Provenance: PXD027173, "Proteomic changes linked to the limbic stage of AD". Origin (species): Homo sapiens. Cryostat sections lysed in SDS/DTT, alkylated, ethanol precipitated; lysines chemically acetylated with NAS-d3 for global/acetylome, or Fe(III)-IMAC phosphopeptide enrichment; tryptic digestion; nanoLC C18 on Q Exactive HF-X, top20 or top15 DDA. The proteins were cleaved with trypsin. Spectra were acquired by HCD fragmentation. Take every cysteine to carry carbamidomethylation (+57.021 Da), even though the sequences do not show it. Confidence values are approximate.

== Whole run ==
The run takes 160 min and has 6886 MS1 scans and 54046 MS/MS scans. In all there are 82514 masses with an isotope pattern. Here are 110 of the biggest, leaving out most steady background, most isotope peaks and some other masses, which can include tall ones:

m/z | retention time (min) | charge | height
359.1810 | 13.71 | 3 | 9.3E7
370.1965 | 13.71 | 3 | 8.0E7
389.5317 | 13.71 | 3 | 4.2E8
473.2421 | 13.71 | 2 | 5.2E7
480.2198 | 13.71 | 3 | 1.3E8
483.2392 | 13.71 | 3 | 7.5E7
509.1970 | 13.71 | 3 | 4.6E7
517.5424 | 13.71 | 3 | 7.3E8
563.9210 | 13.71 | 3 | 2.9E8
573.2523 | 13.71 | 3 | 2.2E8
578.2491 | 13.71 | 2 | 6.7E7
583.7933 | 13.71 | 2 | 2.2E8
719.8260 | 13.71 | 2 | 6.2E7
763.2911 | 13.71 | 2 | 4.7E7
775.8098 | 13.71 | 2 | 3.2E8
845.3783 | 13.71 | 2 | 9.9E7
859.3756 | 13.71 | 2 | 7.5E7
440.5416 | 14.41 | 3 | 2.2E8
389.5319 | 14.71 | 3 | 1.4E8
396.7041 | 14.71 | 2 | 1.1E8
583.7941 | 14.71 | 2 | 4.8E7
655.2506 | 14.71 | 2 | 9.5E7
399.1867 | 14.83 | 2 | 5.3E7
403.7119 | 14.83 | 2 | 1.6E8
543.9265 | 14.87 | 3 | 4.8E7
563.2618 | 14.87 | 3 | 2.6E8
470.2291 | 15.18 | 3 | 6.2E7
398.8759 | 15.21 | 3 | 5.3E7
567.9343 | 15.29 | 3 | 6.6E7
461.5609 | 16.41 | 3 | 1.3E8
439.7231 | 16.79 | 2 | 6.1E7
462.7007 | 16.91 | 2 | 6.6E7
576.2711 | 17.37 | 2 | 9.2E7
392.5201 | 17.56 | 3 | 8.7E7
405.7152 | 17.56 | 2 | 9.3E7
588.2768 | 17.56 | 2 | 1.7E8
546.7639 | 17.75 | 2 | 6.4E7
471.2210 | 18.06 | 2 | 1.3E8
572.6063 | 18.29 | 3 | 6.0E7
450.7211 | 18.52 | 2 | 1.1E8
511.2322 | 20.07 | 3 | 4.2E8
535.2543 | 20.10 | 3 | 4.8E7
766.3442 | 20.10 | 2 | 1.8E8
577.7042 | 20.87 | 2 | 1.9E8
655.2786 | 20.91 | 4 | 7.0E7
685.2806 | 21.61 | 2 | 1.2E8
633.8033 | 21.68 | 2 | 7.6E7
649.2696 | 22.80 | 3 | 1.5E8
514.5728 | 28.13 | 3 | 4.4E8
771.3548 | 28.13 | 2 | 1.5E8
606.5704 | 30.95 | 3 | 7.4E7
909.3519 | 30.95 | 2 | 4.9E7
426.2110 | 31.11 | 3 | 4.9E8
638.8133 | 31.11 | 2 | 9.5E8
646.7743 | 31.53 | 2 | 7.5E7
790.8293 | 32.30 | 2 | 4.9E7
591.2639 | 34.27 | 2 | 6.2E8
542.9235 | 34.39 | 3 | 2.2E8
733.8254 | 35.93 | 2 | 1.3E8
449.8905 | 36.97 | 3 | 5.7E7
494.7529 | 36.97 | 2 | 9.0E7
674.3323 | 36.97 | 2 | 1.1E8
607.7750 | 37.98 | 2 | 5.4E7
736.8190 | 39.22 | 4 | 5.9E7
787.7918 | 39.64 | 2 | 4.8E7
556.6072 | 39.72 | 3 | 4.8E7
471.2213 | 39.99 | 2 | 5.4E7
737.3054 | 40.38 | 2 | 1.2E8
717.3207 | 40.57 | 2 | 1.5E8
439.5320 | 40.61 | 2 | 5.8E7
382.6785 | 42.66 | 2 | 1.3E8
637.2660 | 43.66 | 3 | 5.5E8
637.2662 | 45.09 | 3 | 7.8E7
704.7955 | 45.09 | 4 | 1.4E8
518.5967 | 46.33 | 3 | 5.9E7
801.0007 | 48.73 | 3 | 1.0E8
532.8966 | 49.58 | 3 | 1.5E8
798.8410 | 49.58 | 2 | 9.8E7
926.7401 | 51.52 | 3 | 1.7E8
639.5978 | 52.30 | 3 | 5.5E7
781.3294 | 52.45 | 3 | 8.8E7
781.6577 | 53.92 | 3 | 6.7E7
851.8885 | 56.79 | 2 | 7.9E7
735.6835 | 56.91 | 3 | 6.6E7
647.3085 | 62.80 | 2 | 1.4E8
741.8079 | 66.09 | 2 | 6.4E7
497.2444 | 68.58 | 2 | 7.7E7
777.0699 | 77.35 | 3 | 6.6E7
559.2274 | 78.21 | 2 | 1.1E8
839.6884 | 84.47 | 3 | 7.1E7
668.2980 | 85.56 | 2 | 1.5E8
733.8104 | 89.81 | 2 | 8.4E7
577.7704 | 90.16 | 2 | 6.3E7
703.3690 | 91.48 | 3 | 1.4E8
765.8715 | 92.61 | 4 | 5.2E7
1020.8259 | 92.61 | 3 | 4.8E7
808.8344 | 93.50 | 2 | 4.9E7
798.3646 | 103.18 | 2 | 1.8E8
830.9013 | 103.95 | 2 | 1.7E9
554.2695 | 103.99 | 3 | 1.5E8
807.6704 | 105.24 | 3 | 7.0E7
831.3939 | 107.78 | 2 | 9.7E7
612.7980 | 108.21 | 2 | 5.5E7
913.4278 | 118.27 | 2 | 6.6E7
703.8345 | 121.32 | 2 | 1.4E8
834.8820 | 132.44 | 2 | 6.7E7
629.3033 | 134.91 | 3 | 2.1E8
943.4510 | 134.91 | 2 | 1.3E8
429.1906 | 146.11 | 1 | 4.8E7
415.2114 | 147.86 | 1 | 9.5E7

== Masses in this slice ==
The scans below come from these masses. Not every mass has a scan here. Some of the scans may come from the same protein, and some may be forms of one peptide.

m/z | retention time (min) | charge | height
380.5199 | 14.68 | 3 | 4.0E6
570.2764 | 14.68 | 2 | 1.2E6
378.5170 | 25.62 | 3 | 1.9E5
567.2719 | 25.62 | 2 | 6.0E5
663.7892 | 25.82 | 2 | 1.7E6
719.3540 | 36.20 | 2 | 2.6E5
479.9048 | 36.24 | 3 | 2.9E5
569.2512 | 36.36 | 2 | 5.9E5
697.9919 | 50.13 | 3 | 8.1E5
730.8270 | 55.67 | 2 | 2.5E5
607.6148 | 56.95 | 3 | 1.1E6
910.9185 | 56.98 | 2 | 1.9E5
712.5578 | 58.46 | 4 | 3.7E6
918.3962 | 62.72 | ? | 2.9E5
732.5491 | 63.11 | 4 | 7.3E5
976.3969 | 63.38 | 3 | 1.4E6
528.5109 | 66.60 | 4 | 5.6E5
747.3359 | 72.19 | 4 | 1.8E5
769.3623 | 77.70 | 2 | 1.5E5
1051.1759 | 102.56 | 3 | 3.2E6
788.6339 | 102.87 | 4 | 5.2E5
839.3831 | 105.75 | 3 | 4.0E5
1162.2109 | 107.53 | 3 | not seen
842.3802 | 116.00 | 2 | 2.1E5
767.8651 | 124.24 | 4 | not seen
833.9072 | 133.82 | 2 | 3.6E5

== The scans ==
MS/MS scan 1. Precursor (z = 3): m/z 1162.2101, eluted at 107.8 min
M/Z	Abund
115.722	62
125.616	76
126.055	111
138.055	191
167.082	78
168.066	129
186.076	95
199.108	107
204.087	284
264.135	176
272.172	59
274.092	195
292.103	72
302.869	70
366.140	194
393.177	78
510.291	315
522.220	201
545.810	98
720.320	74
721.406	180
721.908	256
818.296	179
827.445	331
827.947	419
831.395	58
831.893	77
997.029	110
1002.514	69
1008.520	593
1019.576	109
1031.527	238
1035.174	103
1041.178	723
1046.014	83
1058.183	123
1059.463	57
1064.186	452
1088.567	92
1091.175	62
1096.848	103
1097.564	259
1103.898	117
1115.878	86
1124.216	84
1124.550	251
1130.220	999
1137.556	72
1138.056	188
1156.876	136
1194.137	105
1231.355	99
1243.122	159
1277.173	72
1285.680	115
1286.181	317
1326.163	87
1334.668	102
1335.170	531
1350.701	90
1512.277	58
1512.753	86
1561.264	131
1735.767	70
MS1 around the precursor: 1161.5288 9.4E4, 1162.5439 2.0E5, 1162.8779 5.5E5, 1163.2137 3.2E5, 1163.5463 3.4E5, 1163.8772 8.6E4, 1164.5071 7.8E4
Candidates: {"TPS[Phospho]PPEEPS[Phospho]PLPSPTASPNHTLAPASPAPARPR": 0.20, "TPS[Phospho]PPEEPSPLPS[Phospho]PTASPNHTLAPASPAPARPR": 0.15, "TPS[Phospho]PPEEPSPLPSPTAS[Phospho]PNHTLAPASPAPARPR": 0.10}
These differ only in where the modification sits.
Labelled peaks, taking the likeliest candidate:
  199.108 b2+
  272.172 y2+
  510.291 y10++
  545.810 y11++
  720.320 b7-H3PO4+
  721.406 y14++
  721.908 y14++ M+1
  818.296 b7+
  1019.576 y10+
  1088.567 y22-NH3++

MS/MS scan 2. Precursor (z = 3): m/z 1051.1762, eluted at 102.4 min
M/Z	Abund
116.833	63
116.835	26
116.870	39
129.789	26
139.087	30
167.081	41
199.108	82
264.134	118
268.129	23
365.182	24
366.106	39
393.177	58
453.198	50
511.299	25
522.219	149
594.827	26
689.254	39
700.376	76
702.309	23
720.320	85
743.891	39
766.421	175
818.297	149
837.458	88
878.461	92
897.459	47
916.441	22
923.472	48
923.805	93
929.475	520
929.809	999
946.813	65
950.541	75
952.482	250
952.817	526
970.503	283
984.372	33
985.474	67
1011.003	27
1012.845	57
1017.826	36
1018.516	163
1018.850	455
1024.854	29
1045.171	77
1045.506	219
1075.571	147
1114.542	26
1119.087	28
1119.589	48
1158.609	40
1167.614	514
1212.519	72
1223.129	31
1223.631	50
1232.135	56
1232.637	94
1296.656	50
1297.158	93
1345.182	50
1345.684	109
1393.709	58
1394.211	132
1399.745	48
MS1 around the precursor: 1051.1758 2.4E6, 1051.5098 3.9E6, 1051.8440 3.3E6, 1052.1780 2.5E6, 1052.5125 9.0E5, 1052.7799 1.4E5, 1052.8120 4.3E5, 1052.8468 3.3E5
Candidates: {"TPS[Phospho]PPEEPSPLPSPTASPNHTLAPASPAPAR": 0.85, "T[Phospho]PSPPEEPSPLPSPTASPNHTLAPASPAPAR": 0.10}
These differ only in where the modification sits.
Labelled peaks, taking the likeliest candidate:
  199.108 b2+
  268.129 b3-H3PO4+
  365.182 b4-H3PO4+
  366.106 b3+
  453.198 int(PPEE)
  511.299 y5+
  594.827 y12++
  689.254 b6+
  700.376 y14++
  720.320 b7-H3PO4+
  743.891 y15++
  766.421 y8+
  818.297 b7+
  837.458 y9+
  878.461 y18++
  929.475 y28+++
  929.809 y28+++ M+1
  950.541 y10+
  970.503 y20++
  984.372 b9-H2O+
  1018.516 prec-H3PO4+++
  1018.850 prec-H3PO4+++ M+1
  1045.171 prec-H2O+++
  1045.506 prec-NH3+++
  1075.571 y22++
  1114.542 b11-H3PO4+
  1119.087 y23++
  1119.589 y23++ M+1
  1158.609 y24-H2O++
  1167.614 y24++
  1212.519 b11+
  1223.129 y25-H2O++
  1223.631 y25-NH3++
  1232.135 y25++
  1232.637 y25++ M+1
  1296.656 y26++
  1297.158 y26++ M+1
  1345.182 y27++
  1345.684 y27++ M+1
  1393.709 y28++
  1394.211 y28++ M+1
  1399.745 y14+

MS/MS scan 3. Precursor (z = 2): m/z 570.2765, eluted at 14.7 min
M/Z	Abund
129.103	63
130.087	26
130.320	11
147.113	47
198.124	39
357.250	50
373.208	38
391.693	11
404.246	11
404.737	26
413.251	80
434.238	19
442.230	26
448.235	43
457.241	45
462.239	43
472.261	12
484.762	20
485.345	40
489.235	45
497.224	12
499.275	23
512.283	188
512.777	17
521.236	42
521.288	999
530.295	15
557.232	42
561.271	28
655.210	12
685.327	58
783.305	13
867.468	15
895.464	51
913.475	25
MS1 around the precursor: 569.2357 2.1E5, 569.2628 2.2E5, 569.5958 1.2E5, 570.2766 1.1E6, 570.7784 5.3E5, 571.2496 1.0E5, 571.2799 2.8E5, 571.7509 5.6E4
Candidates: {"TDS[Phospho]RDKPLK": 0.98}
Labelled peaks:
  129.103 y1-H2O+
  130.087 y1-NH3+
  147.113 y1+
  357.250 y3+
  391.693 b7-H3PO4++
  413.251 y7-H3PO4++
  448.235 b8-H3PO4++
  462.239 y7++
  485.345 y4+
  497.224 b8++
  521.288 prec-H3PO4++
  557.232 b5-H3PO4+
  561.271 prec-H2O++
  655.210 b5+
  685.327 b6-H3PO4+
  783.305 b6+
  895.464 b8-H3PO4+

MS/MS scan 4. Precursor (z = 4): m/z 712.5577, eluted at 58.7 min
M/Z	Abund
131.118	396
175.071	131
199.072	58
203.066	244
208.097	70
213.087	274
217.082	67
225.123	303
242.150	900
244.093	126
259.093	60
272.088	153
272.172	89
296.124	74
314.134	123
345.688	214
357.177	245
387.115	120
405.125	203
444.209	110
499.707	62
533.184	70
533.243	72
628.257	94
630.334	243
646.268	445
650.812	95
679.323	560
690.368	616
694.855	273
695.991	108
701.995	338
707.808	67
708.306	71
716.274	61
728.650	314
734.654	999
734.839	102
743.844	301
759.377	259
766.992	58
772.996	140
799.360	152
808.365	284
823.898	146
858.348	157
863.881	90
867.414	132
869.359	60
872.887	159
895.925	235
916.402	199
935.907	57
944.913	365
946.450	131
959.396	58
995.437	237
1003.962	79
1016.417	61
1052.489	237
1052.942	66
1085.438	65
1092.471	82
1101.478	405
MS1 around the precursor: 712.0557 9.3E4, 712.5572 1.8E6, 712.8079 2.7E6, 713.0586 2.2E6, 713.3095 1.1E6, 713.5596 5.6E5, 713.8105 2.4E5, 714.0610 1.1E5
Candidates: {"LQDSSDPDTGSEEEGSS[Phospho]RLSPPHSPR": 0.40, "LQDSSDPDTGSEEEGS[Phospho]SRLSPPHSPR": 0.30, "LQDSSDPDTGSEEEGSSRLS[Phospho]PPHSPR": 0.25}
These differ only in where the modification sits.
Labelled peaks, taking the likeliest candidate:
  175.071 int(SS)
  199.072 int(DT-H2O)
  203.066 int(DS)
  213.087 int(DP)
  217.082 int(DT)
  225.123 b2-NH3+
  242.150 b2+
  244.093 int(QD)
  259.093 int(EE)
  272.172 y2+
  296.124 int(PDT-H2O)
  314.134 int(PDT)
  345.688 y6++
  357.177 b3+
  405.125 int(DSSD)
  444.209 b4+
  628.257 b6-H2O+
  630.334 y12-H3PO4++
  646.268 b6+
  650.812 y11++
  679.323 y12++
  690.368 y6+
  694.855 y13-H3PO4++
  708.306 prec-NH3++++
  734.654 y20+++
  734.839 y13-H2O++
  743.844 y13++
  772.996 y21+++
  799.360 y14-H2O++
  808.365 y14++
  823.898 y15-H3PO4++
  858.348 b8+
  863.881 y15-H2O++
  867.414 y16-H3PO4++
  869.359 y24+++
  872.887 y15++
  895.925 y17-H3PO4++
  916.402 y16++
  935.907 y17-H2O++
  944.913 y17++
  946.450 y18-H3PO4++
  959.396 b9+
  995.437 y18++
  1003.962 y19-H3PO4++
  1016.417 b10+
  1052.489 y20-H3PO4++
  1052.942 y19++
  1085.438 b11-H2O+
  1092.471 y20-H2O++
  1101.478 y20++

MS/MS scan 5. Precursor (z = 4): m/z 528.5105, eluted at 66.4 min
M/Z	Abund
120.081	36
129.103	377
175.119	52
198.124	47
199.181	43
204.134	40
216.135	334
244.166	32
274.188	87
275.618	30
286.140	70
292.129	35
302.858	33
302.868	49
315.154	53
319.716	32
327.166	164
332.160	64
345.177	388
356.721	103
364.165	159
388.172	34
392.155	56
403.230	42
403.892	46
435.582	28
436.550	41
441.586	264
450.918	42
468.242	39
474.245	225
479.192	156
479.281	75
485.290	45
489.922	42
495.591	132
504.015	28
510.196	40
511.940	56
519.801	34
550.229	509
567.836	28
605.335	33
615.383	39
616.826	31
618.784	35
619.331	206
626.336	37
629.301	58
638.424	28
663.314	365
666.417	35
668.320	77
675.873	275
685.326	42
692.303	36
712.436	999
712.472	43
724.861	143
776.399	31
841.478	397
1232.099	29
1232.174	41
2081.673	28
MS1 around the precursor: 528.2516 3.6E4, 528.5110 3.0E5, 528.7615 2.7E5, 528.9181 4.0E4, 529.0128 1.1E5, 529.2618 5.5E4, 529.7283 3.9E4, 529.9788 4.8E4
Candidates: {"TDS[Phospho]RDKPLKDVIIADCGK": 0.50, "T[Phospho]DSRDKPLKDVIIADCGK": 0.40}
These differ only in where the modification sits.
Labelled peaks, taking the likeliest candidate:
  129.103 y1-H2O+
  204.134 y2+
  275.618 y5++
  332.160 y6++
  364.165 y3+
  392.155 b6++
  479.192 y4+
  504.015 prec-H3PO4++++
  550.229 y5+
  618.784 b10++
  619.331 b11-H3PO4++
  663.314 y6+
  666.417 int(PLKDVI)
  668.320 b11++
  675.873 b12-H3PO4++
  685.326 b6-H3PO4+
  724.861 b12++
  776.399 y7+

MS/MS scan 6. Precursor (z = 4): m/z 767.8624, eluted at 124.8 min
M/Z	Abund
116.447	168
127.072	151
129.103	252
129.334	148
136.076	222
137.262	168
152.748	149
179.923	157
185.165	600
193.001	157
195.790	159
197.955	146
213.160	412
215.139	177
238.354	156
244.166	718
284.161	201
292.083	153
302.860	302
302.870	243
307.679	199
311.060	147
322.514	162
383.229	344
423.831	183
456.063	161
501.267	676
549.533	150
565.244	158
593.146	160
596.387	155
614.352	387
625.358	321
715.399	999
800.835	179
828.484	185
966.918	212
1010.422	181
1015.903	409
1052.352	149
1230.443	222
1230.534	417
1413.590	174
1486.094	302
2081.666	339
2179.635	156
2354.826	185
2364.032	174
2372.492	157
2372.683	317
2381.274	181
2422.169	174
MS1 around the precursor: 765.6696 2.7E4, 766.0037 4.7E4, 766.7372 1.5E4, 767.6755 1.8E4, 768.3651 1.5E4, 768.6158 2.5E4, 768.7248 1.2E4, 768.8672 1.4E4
Candidates: {"VIPS[Phospho]VVIEPASN[Deamidated]HEEEGENEITIGAEPK": 0.30, "VIPS[Phospho]VVIEPASNHEEEGEN[Deamidated]EITIGAEPK": 0.25}
Labelled peaks, taking the likeliest candidate:
  129.103 y1-H2O+
  185.165 a2+
  213.160 b2+
  244.166 y2+
  307.679 y6++
  501.267 y5+
  614.352 y6+
  715.399 y7+
  828.484 y8+

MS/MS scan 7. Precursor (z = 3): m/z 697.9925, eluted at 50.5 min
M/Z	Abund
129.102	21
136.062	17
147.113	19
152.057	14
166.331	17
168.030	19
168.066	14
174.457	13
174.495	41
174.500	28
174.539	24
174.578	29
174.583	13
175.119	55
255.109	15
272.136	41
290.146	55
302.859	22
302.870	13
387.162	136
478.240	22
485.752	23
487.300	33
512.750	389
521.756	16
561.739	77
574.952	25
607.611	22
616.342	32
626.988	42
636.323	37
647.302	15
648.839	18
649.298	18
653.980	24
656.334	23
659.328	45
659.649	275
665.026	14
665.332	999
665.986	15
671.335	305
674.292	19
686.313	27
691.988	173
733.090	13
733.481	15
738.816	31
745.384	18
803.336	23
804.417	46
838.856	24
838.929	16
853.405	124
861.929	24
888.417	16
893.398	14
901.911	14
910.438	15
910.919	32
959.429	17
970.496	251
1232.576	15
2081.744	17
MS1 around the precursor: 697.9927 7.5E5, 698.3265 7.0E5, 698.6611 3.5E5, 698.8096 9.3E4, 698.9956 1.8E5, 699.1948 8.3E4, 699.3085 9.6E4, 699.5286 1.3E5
Candidates: {"DRN[Deamidated]GNQLRS[Phospho]PQEEALQR": 0.90}
Labelled peaks:
  175.119 y1+
  255.109 b2-NH3+
  272.136 b2+
  387.162 b3+
  478.240 b8++
  485.752 y8++
  487.300 y4+
  512.750 b9-H3PO4++
  561.739 b9++
  607.611 y15+++
  616.342 y5+
  647.302 y10++
  659.649 y16+++
  665.332 prec-H3PO4+++
  674.292 b11++
  691.988 prec-H2O+++
  738.816 b12++
  745.384 y6+
  803.336 b13++
  804.417 y14-H3PO4++
  838.856 b14++
  853.405 y14++
  861.929 y15-H3PO4++
  901.911 y15-H2O++
  910.438 b16-H3PO4++
  910.919 y15++
  959.429 b16++
  970.496 y8+

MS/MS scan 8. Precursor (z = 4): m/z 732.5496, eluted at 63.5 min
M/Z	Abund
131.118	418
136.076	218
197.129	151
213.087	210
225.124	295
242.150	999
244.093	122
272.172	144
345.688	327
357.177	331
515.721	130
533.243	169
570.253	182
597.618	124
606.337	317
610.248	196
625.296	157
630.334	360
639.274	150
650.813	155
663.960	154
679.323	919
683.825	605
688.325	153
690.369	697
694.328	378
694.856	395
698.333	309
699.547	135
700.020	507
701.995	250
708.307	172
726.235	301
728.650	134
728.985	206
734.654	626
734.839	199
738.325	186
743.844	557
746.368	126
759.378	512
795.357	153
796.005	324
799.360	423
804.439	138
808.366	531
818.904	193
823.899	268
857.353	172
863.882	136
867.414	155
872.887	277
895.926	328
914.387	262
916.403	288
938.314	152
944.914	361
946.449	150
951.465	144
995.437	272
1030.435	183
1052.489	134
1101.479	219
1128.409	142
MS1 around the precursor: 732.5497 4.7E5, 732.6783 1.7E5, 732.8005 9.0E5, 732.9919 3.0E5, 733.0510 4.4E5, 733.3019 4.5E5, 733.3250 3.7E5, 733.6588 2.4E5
Candidates: {"LQDS[Phospho]SDPDTGSEEEGSSRLS[Phospho]PPHSPR": 0.25, "LQDSS[Phospho]DPDTGSEEEGSSRLS[Phospho]PPHSPR": 0.20, "LQDS[Phospho]SDPDTGSEEEGSS[Phospho]RLSPPHSPR": 0.15, "LQDS[Phospho]SDPDTGSEEEGS[Phospho]SRLSPPHSPR": 0.15}
These differ only in where the modification sits.
Labelled peaks, taking the likeliest candidate:
  213.087 int(DP)
  225.124 b2-NH3+
  242.150 b2+
  244.093 int(QD)
  272.172 y2+
  345.688 y6++
  357.177 b3+
  630.334 y12-H3PO4++
  650.813 y11++
  663.960 y18+++
  679.323 y12++
  690.369 y6+
  694.856 y13-H3PO4++
  726.235 b6+
  734.654 y20+++
  734.839 y13-H2O++
  743.844 y13++
  799.360 y14-H2O++
  808.366 y14++
  823.899 y15-H3PO4++
  863.882 y15-H2O++
  867.414 y16-H3PO4++
  872.887 y15++
  895.926 y17-H3PO4++
  916.403 y16++
  938.314 b8+
  944.914 y17++
  946.449 y18-H3PO4++
  995.437 y18++
  1052.489 y20-H3PO4++
  1101.479 y20++

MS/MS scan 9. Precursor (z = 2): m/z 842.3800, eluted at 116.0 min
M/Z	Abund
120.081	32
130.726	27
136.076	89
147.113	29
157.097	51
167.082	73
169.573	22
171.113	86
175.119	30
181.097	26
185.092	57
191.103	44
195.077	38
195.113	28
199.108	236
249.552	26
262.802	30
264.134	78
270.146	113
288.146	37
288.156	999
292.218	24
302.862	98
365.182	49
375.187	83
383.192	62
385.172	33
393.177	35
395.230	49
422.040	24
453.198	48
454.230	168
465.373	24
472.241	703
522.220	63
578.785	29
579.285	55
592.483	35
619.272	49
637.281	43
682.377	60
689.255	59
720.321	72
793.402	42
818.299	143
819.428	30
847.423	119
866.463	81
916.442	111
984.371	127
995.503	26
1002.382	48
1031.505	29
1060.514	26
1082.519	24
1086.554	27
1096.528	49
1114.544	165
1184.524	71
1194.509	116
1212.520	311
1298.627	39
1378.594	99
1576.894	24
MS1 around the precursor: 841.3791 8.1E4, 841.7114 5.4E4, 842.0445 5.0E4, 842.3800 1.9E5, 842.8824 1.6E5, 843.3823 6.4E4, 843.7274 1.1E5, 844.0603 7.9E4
Against scan 2, the neutral mass is about 1467.76 Da lighter. Shared peaks include scan 2's b2+, b6+, b7+ and b11+.
Candidates: {"TPS[Phospho]PPEEPSPLPSPTA": 0.90, "T[Phospho]PSPPEEPSPLPSPTA": 0.10}
These differ only in where the modification sits.
Labelled peaks, taking the likeliest candidate:
  157.097 int(PS-CO)
  167.082 int(PS-H2O)
  171.113 a2+
  181.097 b2-H2O+
  185.092 int(PS)
  191.103 y2+
  195.113 int(PP)
  199.108 b2+
  270.146 y3-H2O+
  288.156 y3+
  365.182 b4-H3PO4+
  375.187 y4+
  383.192 int(PSPT)
  395.230 int(PSPL)
  453.198 int(PPEE)
  454.230 y5-H2O+
  472.241 y5+
  637.281 int(PPEEPS)
  682.377 y7+
  689.255 b6+
  720.321 b7-H3PO4+
  818.299 b7+
  866.463 y9+
  984.371 b9-H2O+
  995.503 y10+
  1002.382 b9+
  1114.544 b11-H3PO4+
  1184.524 a11+
  1194.509 b11-H2O+
  1212.520 b11+
  1298.627 b13-H3PO4+
  1378.594 b13-H2O+

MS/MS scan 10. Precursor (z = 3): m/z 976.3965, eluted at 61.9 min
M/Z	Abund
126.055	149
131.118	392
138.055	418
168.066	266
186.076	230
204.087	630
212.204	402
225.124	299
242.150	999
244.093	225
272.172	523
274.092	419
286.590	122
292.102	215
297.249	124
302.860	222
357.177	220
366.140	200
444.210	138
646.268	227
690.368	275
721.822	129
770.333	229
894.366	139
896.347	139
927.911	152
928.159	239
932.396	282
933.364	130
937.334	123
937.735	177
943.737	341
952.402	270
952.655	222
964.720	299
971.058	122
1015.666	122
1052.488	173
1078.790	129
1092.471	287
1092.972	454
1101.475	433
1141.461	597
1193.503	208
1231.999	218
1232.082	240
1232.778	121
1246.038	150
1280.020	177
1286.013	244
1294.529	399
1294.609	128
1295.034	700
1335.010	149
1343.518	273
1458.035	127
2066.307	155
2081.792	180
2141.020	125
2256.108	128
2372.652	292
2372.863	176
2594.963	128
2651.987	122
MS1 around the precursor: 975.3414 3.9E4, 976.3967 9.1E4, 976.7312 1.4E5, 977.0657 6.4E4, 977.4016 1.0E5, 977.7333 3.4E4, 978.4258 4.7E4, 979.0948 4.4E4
Candidates: {"LQDSSDPDTGSEEEGSSRLS[Phospho]PPHS[Phospho]PR": 0.65}
Labelled peaks:
  225.124 b2-NH3+
  242.150 b2+
  272.172 y2+
  357.177 b3+
  444.210 b4+
  646.268 b6+
  770.333 y6+
  937.334 y7+
  943.737 prec-H3PO4+++
  1092.471 y20-H3PO4++
  1092.972 y20-H3PO4++ M+1
  1141.461 y20++
  1193.503 y22-H3PO4++
  1286.013 y23++
  1294.529 y24-H3PO4++
  1295.034 y24-H3PO4++ M+1
  1335.010 y24-NH3++
  1343.518 y24++

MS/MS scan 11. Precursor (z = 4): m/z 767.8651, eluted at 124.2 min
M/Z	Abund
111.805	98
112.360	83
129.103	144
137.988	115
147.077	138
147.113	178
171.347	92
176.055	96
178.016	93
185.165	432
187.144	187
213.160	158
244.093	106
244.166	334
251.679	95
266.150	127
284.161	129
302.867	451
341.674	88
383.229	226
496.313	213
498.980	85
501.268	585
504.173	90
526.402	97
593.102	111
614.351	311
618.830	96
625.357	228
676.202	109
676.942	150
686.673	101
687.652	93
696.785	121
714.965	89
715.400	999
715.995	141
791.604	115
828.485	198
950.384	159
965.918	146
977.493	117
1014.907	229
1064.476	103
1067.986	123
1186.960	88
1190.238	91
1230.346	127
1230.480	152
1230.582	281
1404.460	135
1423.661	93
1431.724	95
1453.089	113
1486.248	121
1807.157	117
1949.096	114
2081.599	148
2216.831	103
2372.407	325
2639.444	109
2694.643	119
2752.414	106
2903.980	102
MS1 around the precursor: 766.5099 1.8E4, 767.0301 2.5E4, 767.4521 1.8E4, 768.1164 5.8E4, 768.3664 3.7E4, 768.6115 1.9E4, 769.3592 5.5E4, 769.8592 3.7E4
Candidates: {"VIPSVVIEPAS[Phospho]N[Deamidated]HEEEGENEITIGAEPK": 0.45, "VIPSVVIEPAS[Phospho]NHEEEGEN[Deamidated]EITIGAEPK": 0.40}
Labelled peaks, taking the likeliest candidate:
  129.103 y1-H2O+
  147.113 y1+
  185.165 a2+
  213.160 b2+
  244.166 y2+
  266.150 int(PSV-H2O)
  284.161 int(PSV)
  383.229 int(PSVV)
  496.313 b5+
  501.268 y5+
  614.351 y6+
  625.357 int(PSVVIE)
  715.400 y7+
  828.485 y8+

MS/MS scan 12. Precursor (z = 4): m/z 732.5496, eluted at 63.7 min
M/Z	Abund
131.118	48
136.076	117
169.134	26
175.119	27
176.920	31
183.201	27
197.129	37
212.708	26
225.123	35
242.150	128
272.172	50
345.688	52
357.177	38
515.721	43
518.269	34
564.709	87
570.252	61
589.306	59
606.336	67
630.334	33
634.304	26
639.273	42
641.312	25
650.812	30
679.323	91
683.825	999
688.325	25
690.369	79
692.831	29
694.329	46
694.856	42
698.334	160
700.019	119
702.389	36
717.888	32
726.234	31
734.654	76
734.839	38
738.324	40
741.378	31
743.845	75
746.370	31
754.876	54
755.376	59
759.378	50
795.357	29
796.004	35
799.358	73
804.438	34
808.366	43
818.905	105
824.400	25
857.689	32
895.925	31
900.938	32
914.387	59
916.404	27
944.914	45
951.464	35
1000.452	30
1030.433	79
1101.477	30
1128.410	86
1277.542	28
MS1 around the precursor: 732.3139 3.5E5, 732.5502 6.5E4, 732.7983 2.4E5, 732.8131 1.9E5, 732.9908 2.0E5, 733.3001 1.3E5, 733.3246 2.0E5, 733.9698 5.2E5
Candidates: {"LQDS[Phospho]SDPDTGSEEEGS[Phospho]SRLSPPHSPR": 0.15, "LQDS[Phospho]SDPDTGSEEEGSS[Phospho]RLSPPHSPR": 0.15, "LQDS[Phospho]SDPDTGSEEEGSSRLS[Phospho]PPHSPR": 0.15, "LQDSS[Phospho]DPDTGSEEEGS[Phospho]SRLSPPHSPR": 0.15}
These differ only in where the modification sits.
Labelled peaks, taking the likeliest candidate:
  175.119 y1+
  225.123 b2-NH3+
  242.150 b2+
  272.172 y2+
  345.688 y6++
  357.177 b3+
  630.334 y12-H3PO4++
  650.812 y11++
  679.323 y12++
  690.369 y6+
  694.856 y13-H3PO4++
  726.234 b6+
  734.654 y20+++
  734.839 y13-H2O++
  743.845 y13++
  799.358 y14-H2O++
  808.366 y14++
  895.925 y17-H3PO4++
  916.404 y16++
  944.914 y17++
  1101.477 y20++

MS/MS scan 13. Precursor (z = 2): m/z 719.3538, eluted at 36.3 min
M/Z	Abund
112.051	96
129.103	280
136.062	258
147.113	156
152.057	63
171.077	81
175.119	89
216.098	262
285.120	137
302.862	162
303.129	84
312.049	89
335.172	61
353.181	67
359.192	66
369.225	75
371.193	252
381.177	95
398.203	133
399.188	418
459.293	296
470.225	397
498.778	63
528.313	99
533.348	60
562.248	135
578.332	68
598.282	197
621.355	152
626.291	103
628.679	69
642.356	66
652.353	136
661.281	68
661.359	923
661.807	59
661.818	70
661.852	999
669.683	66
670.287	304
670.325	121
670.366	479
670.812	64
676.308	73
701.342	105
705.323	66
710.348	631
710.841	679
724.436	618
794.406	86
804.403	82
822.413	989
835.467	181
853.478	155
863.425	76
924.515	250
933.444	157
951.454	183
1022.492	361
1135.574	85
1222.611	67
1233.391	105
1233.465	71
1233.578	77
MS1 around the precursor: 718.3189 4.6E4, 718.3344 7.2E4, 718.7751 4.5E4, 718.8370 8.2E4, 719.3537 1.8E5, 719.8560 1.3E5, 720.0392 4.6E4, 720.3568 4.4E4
Candidates: {"QSSLAEPVS[Phospho]PSKK": 0.98}
Labelled peaks:
  129.103 y1-H2O+
  147.113 y1+
  216.098 b2+
  285.120 b3-H2O+
  303.129 b3+
  359.192 int(SSLA)
  398.203 b4-H2O+
  399.188 b4-NH3+
  459.293 y4+
  470.225 b5-NH3+
  528.313 y5-H3PO4+
  598.282 b6-H2O+
  626.291 y5+
  670.366 prec-H3PO4++
  676.308 int(PVS[Phospho]PSK)
  710.348 prec-H2O++
  710.841 prec-NH3++
  724.436 y7-H3PO4+
  794.406 b8-H2O+
  804.403 y7-H2O+
  822.413 y7+
  853.478 y8-H3PO4+
  924.515 y9-H3PO4+
  933.444 y8-H2O+
  951.454 y8+
  1022.492 y9+
  1135.574 y10+
  1222.611 y11+

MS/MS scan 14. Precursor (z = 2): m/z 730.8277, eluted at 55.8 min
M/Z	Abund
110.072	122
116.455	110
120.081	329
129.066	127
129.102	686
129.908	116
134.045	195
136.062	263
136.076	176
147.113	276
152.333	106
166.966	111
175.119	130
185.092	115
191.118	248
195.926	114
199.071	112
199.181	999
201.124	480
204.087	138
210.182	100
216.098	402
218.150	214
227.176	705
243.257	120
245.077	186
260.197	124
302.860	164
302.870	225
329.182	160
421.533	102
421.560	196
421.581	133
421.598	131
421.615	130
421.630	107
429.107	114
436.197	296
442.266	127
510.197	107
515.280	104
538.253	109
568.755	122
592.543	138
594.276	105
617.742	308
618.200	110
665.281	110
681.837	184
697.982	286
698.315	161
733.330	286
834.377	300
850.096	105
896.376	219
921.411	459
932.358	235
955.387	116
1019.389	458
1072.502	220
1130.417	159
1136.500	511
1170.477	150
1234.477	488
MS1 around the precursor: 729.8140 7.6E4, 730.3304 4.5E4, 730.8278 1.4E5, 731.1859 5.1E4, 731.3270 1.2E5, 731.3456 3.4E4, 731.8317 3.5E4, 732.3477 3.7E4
Candidates: {"ILSQSTDS[Phospho]LNM[Oxidation]R": 0.95}
Labelled peaks:
  175.119 y1+
  199.181 a2+
  201.124 int(LS)
  216.098 int(SQ)
  227.176 b2+
  329.182 int(LSQ)
  436.197 y3+
  442.266 b4+
  510.197 y8++
  568.755 y10-H3PO4++
  617.742 y10++
  665.281 y11-H2O++
  681.837 prec-H3PO4++
  733.330 y6-H3PO4+
  834.377 y7-H3PO4+
  921.411 y8-H3PO4+
  932.358 y7+
  955.387 y8-CH4SO+
  1019.389 y8+
  1130.417 y9-NH3+
  1136.500 y10-H3PO4+
  1170.477 y10-CH4SO+
  1234.477 y10+

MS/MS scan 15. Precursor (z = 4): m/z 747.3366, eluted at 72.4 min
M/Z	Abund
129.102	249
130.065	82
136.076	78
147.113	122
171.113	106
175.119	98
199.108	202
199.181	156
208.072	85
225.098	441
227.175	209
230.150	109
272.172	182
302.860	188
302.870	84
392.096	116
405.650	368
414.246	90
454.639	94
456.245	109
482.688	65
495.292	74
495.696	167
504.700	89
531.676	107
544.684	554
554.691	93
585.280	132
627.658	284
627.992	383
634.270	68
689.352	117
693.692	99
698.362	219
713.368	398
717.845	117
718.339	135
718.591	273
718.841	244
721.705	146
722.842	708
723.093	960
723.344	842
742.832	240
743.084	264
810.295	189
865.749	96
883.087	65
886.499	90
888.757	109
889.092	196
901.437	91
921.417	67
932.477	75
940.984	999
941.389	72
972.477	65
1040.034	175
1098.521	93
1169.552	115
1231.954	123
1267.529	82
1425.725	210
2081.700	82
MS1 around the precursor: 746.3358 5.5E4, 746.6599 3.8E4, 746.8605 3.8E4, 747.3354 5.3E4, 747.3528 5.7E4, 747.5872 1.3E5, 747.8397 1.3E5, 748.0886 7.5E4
Candidates: {"SHS[Phospho]PTHT[Phospho]PTPETKPPTEDELQQQIK": 0.45, "SHS[Phospho]PT[Phospho]HTPTPETKPPTEDELQQQIK": 0.40}
These differ only in where the modification sits.
Labelled peaks, taking the likeliest candidate:
  129.102 y1-H2O+
  147.113 y1+
  171.113 int(PT-CO)
  199.108 int(PT)
  225.098 b2+
  230.150 int(TK)
  392.096 b3+
  405.650 b7-H3PO4++
  454.639 b7++
  456.245 int(PETK)
  504.700 b9-H3PO4++
  544.684 b9-H2O++
  627.658 y16+++
  627.992 y16+++ M+1
  693.692 y18+++
  713.368 y12++
  722.842 prec-H3PO4++++
  723.093 prec-H3PO4++++ M+1
  723.344 prec-H3PO4++++ M+2
  742.832 prec-H2O++++
  743.084 prec-NH3++++
  810.295 b7-H3PO4+
  865.749 y22+++
  886.499 y7+
  921.417 y23+++
  932.477 y16-NH3++
  940.984 y16++
  1040.034 y18++
  1425.725 y12+

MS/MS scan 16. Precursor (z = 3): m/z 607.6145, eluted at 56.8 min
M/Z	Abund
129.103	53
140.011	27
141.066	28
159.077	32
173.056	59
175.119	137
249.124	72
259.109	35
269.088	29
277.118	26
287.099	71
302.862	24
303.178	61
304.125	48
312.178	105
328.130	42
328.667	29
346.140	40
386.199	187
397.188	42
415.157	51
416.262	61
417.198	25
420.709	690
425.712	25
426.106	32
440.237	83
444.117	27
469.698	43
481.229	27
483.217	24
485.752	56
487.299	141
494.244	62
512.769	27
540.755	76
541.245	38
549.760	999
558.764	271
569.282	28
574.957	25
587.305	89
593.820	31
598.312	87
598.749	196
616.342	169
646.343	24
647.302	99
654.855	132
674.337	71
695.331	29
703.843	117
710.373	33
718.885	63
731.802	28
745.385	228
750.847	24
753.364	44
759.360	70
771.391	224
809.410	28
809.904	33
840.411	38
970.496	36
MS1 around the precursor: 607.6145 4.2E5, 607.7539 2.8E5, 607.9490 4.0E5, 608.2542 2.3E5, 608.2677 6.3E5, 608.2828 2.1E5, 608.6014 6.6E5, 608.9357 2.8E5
Compared with scan 7, the neutral mass is about 271.13 Da lighter. Recurring here: scan 7's y1+, y4+, y5+, y6+, y8+, y8++ and y10++.
Candidates: {"N[Deamidated]GNQLRS[Phospho]PQEEALQR": 0.90}
Labelled peaks:
  173.056 b2+
  175.119 y1+
  269.088 b3-H2O+
  287.099 b3+
  303.178 y2+
  415.157 b4+
  416.262 y3+
  425.712 b8-H3PO4++
  485.752 y8++
  487.299 y4+
  574.957 prec-H3PO4+++
  598.312 y10-H3PO4++
  616.342 y5+
  647.302 y10++
  654.855 y11-H3PO4++
  695.331 y11-NH3++
  703.843 y11++
  718.885 y12-H3PO4++
  745.385 y6+
  753.364 b7-H3PO4+
  759.360 y12-NH3++
  970.496 y8+

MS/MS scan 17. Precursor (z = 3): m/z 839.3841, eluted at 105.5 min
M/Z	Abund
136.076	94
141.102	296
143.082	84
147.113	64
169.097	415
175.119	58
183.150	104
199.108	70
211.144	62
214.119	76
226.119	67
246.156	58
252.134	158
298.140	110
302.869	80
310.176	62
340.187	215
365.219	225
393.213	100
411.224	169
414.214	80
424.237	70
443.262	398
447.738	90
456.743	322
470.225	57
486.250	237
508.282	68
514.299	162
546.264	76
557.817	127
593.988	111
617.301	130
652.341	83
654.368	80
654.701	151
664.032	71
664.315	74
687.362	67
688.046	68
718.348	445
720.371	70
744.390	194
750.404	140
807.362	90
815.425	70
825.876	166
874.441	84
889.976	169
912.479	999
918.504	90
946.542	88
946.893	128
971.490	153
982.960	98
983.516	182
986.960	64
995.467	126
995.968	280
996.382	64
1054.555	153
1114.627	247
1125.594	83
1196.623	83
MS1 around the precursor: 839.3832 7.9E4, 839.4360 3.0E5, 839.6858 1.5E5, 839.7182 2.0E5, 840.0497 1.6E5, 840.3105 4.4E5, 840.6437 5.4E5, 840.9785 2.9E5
Candidates: {"EPALPLEPDSGGNTS[Phospho]PGVTANGEAR": 0.65, "EPALPLEPDSGGNT[Phospho]SPGVTANGEAR": 0.10, "EPALPLEPDS[Phospho]GGNTSPGVTANGEAR": 0.10}
These differ only in where the modification sits.
Labelled peaks, taking the likeliest candidate:
  175.119 y1+
  199.108 a2+
  246.156 y2+
  298.140 b3+
  340.187 int(PLE)
  393.213 b4-H2O+
  411.224 b4+
  414.214 y4-H2O+
  486.250 y10++
  508.282 b5+
  546.264 y5+
  617.301 y6+
  718.348 y7+
  750.404 b7+
  874.441 y9+
  971.490 y10+

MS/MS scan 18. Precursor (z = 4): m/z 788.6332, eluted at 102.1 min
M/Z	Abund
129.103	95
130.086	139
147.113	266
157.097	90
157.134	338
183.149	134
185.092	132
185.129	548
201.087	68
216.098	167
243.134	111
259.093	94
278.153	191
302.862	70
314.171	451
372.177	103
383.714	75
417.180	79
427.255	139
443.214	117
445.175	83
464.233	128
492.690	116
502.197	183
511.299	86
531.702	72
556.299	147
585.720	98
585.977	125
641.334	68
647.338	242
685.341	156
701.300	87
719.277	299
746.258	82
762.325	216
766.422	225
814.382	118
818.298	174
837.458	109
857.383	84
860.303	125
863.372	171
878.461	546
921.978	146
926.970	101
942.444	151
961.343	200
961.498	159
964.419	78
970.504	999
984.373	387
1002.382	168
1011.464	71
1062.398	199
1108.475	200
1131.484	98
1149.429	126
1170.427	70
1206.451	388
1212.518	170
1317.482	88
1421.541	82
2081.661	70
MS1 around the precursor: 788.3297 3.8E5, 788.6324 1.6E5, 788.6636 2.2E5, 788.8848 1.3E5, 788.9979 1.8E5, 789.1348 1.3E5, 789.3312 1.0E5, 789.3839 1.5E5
Candidates: {"TPS[Phospho]PPEEPSPLPSPTASPNHTLAPASPAPAR": 0.45, "T[Phospho]PSPPEEPSPLPSPTASPNHTLAPASPAPAR": 0.40}
These differ only in where the modification sits.
Labelled peaks, taking the likeliest candidate:
  383.714 y8++
  511.299 y5+
  585.977 y18+++
  647.338 y20+++
  766.422 y8+
  818.298 b7+
  837.458 y9+
  878.461 y18++
  921.978 y19++
  961.498 y20-H2O++
  970.504 y20++
  984.373 b9-H2O+
  1002.382 b9+
  1212.518 b11+

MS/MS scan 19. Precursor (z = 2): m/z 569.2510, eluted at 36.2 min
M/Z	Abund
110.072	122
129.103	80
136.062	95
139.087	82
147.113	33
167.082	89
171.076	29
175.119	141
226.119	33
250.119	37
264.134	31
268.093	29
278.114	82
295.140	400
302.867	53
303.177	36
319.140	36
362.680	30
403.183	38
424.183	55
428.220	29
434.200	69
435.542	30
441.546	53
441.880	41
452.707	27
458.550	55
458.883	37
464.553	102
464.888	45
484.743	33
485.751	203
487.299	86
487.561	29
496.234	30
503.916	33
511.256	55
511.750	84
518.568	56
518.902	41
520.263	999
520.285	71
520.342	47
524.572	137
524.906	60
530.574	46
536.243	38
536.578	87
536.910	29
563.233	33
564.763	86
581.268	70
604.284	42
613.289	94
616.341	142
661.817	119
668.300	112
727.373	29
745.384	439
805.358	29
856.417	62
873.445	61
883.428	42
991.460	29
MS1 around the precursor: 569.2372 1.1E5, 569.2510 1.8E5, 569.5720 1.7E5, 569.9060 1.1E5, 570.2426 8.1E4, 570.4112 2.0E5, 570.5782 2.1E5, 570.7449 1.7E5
Relative to scan 16, the neutral mass is about 683.33 Da lighter. The peaks in common include that scan's y1+, y2+, y4+, y5+, y6+ and y8++.
Candidates: {"S[Phospho]PQEEALQR": 0.99}
Labelled peaks:
  167.082 b2-H3PO4+
  175.119 y1+
  226.119 int(PQ)
  295.140 b3-H3PO4+
  303.177 y2+
  424.183 b4-H3PO4+
  428.220 y7-H2O++
  485.751 y8++
  487.299 y4+
  520.263 prec-H3PO4++
  616.341 y5+
  727.373 y6-H2O+
  745.384 y6+
  856.417 y7-NH3+
  873.445 y7+

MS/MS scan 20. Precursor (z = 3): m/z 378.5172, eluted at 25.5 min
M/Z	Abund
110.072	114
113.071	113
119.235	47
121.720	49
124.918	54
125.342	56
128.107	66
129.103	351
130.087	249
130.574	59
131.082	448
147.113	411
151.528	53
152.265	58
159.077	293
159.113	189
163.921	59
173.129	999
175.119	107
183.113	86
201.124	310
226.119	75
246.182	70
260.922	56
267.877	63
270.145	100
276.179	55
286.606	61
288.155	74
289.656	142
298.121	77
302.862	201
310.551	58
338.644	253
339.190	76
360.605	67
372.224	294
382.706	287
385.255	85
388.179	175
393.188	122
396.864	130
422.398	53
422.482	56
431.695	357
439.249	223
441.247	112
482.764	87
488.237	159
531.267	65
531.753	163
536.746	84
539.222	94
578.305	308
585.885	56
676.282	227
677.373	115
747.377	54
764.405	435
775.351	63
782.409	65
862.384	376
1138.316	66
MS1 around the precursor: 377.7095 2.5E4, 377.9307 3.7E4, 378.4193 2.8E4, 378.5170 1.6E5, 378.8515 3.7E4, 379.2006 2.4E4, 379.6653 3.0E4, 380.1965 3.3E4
Candidates: {"ASISVHS[Phospho]PQK": 0.99}
Labelled peaks:
  110.072 H immonium
  129.103 y1-H2O+
  130.087 y1-NH3+
  131.082 a2+
  147.113 y1+
  159.077 b2+
  173.129 int(SI-CO)
  183.113 int(SI-H2O)
  201.124 int(SI)
  226.119 int(PQ)
  270.145 int(SIS-H2O)
  288.155 int(SIS)
  289.656 y5-H3PO4++
  338.644 y5++
  339.190 y6-H3PO4++
  372.224 y3+
  382.706 y7-H3PO4++
  388.179 y6++
  431.695 y7++
  439.249 y8-H3PO4++
  441.247 y4-H3PO4+
  482.764 y9-H3PO4++
  488.237 y8++
  531.753 y9++
  539.222 y4+
  578.305 y5-H3PO4+
  676.282 y5+
  677.373 y6-H3PO4+
  764.405 y7-H3PO4+
  775.351 y6+
  862.384 y7+

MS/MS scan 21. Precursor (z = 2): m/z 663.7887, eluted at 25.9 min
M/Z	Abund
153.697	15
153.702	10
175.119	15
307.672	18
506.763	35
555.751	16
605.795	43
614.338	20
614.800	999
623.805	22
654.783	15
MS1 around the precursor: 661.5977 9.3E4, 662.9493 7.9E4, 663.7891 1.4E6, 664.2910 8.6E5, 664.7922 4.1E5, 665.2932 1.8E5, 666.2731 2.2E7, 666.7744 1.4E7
Candidates: {"SESLES[Phospho]PRGER": 0.75, "SES[Phospho]LESPRGER": 0.10}
These differ only in where the modification sits.
Labelled peaks, taking the likeliest candidate:
  175.119 y1+
  307.672 y5++
  506.763 y9-H3PO4++
  555.751 y9++
  614.338 y5+
  614.800 prec-H3PO4++
  654.783 prec-H2O++

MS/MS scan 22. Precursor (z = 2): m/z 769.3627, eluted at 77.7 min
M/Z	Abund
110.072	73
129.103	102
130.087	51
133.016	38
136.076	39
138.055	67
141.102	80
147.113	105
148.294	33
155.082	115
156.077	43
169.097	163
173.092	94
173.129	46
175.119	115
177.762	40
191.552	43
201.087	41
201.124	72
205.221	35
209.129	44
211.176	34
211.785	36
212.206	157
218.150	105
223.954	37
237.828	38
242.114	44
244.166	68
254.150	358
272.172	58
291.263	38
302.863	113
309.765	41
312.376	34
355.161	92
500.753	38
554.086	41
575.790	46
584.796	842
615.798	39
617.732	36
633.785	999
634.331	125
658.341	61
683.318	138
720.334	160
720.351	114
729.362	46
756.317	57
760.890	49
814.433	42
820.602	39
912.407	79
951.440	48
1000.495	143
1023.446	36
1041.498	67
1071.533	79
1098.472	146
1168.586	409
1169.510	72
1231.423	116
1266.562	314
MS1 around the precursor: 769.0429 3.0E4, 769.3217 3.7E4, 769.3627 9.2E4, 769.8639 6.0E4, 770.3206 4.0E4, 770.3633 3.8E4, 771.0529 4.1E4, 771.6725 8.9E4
Candidates: {"ATVPAGEGVS[Phospho]LEEAK": 0.99}
Labelled peaks:
  129.103 y1-H2O+
  130.087 y1-NH3+
  141.102 int(PA-CO)
  147.113 y1+
  155.082 b2-H2O+
  169.097 int(PA)
  173.092 b2+
  201.087 int(EA)
  201.124 y2-NH3+
  218.150 y2+
  244.166 a3+
  254.150 b3-H2O+
  355.161 int(PAGE)
  500.753 y10-H3PO4++
  584.796 y12-H3PO4++
  633.785 y12++
  634.331 y13-H3PO4++
  658.341 y6-H3PO4+
  683.318 y13++
  756.317 y6+
  814.433 y8-H3PO4+
  912.407 y8+
  1000.495 y10-H3PO4+
  1023.446 y9-H2O+
  1071.533 y11-H3PO4+
  1098.472 y10+
  1168.586 y12-H3PO4+
  1169.510 y11+
  1266.562 y12+

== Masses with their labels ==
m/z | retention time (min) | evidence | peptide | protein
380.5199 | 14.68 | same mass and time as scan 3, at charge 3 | TDS[Phospho]RDKPLK | PPIB
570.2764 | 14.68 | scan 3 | TDS[Phospho]RDKPLK | PPIB
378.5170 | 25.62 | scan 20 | ASISVHS[Phospho]PQK | AKAP10
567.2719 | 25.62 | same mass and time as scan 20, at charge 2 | ASISVHS[Phospho]PQK | AKAP10
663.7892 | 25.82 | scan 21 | SESLES[Phospho]PRGER (site uncertain) | ARHGEF2
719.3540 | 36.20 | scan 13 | QSSLAEPVS[Phospho]PSKK | AKAP10
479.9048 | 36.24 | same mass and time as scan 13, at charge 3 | QSSLAEPVS[Phospho]PSKK | AKAP10
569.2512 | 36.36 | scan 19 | S[Phospho]PQEEALQR | ARHGEF2
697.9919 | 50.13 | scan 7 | DRN[Deamidated]GNQLRS[Phospho]PQEEALQR | ARHGEF2
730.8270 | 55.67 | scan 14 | ILSQSTDS[Phospho]LNM[Oxidation]R | ARHGEF2
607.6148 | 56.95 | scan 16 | N[Deamidated]GNQLRS[Phospho]PQEEALQR | ARHGEF2
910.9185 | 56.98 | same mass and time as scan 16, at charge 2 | N[Deamidated]GNQLRS[Phospho]PQEEALQR | ARHGEF2
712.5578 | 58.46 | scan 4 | LQDSSDPDTGSEEEGSS[Phospho]RLSPPHSPR (site uncertain) | ARHGEF2
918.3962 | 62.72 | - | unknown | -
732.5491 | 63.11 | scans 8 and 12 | LQDS[Phospho]SDPDTGSEEEGSSRLS[Phospho]PPHSPR (only a guess) | ARHGEF2, if the peptide is right
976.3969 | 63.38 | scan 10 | LQDSSDPDTGSEEEGSSRLS[Phospho]PPHS[Phospho]PR (uncertain) | ARHGEF2, if the peptide is right
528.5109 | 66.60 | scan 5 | TDS[Phospho]RDKPLKDVIIADCGK (site uncertain) | PPIB
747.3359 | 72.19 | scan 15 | SHS[Phospho]PTHT[Phospho]PTPETKPPTEDELQQQIK (site uncertain) | RGS7
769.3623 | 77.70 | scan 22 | ATVPAGEGVS[Phospho]LEEAK | AMPH
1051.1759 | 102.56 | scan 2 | TPS[Phospho]PPEEPSPLPSPTASPNHTLAPASPAPAR (site uncertain) | AMPH
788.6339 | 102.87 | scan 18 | TPS[Phospho]PPEEPSPLPSPTASPNHTLAPASPAPAR (site uncertain) | AMPH
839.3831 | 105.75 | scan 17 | EPALPLEPDSGGNTS[Phospho]PGVTANGEAR (site uncertain) | ARHGEF2
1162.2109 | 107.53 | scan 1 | TPS[Phospho]PPEEPS[Phospho]PLPSPTASPNHTLAPASPAPARPR (only a guess) | AMPH, if the peptide is right
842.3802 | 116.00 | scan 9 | TPS[Phospho]PPEEPSPLPSPTA (site uncertain) | AMPH
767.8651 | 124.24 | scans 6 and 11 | VIPSVVIEPAS[Phospho]N[Deamidated]HEEEGENEITIGAEPK (uncertain) | AMPH
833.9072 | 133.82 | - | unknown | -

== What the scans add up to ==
- Scans 2, 9, 11, 18 and 22: 4 peptides of Amphiphysin (AMPH, P49418). These scans cover residues 260-290, 497-511 and 539-566 of its 695 residues. Scans 1 and 6 may belong here too.
- Scans 3 and 5: 2 peptides of Peptidyl-prolyl cis-trans isomerase B (PPIB, P23284). These scans cover residues 187-204 of its 216 residues.
- Scans 4, 7, 14, 16, 17, 19 and 21: 7 peptides of Rho guanine nucleotide exchange factor 2 (ARHGEF2, Q92974). These scans cover residues 170-181, 643-653, 682-706, 725-741 and 937-962 of its 986 residues. Scans 8, 10 and 12 may belong here too.
- Scans 13 and 20: 2 peptides of A-kinase anchor protein 10, mitochondrial (AKAP10, O43572). These scans cover residues 46-55 and 179-191 of its 662 residues.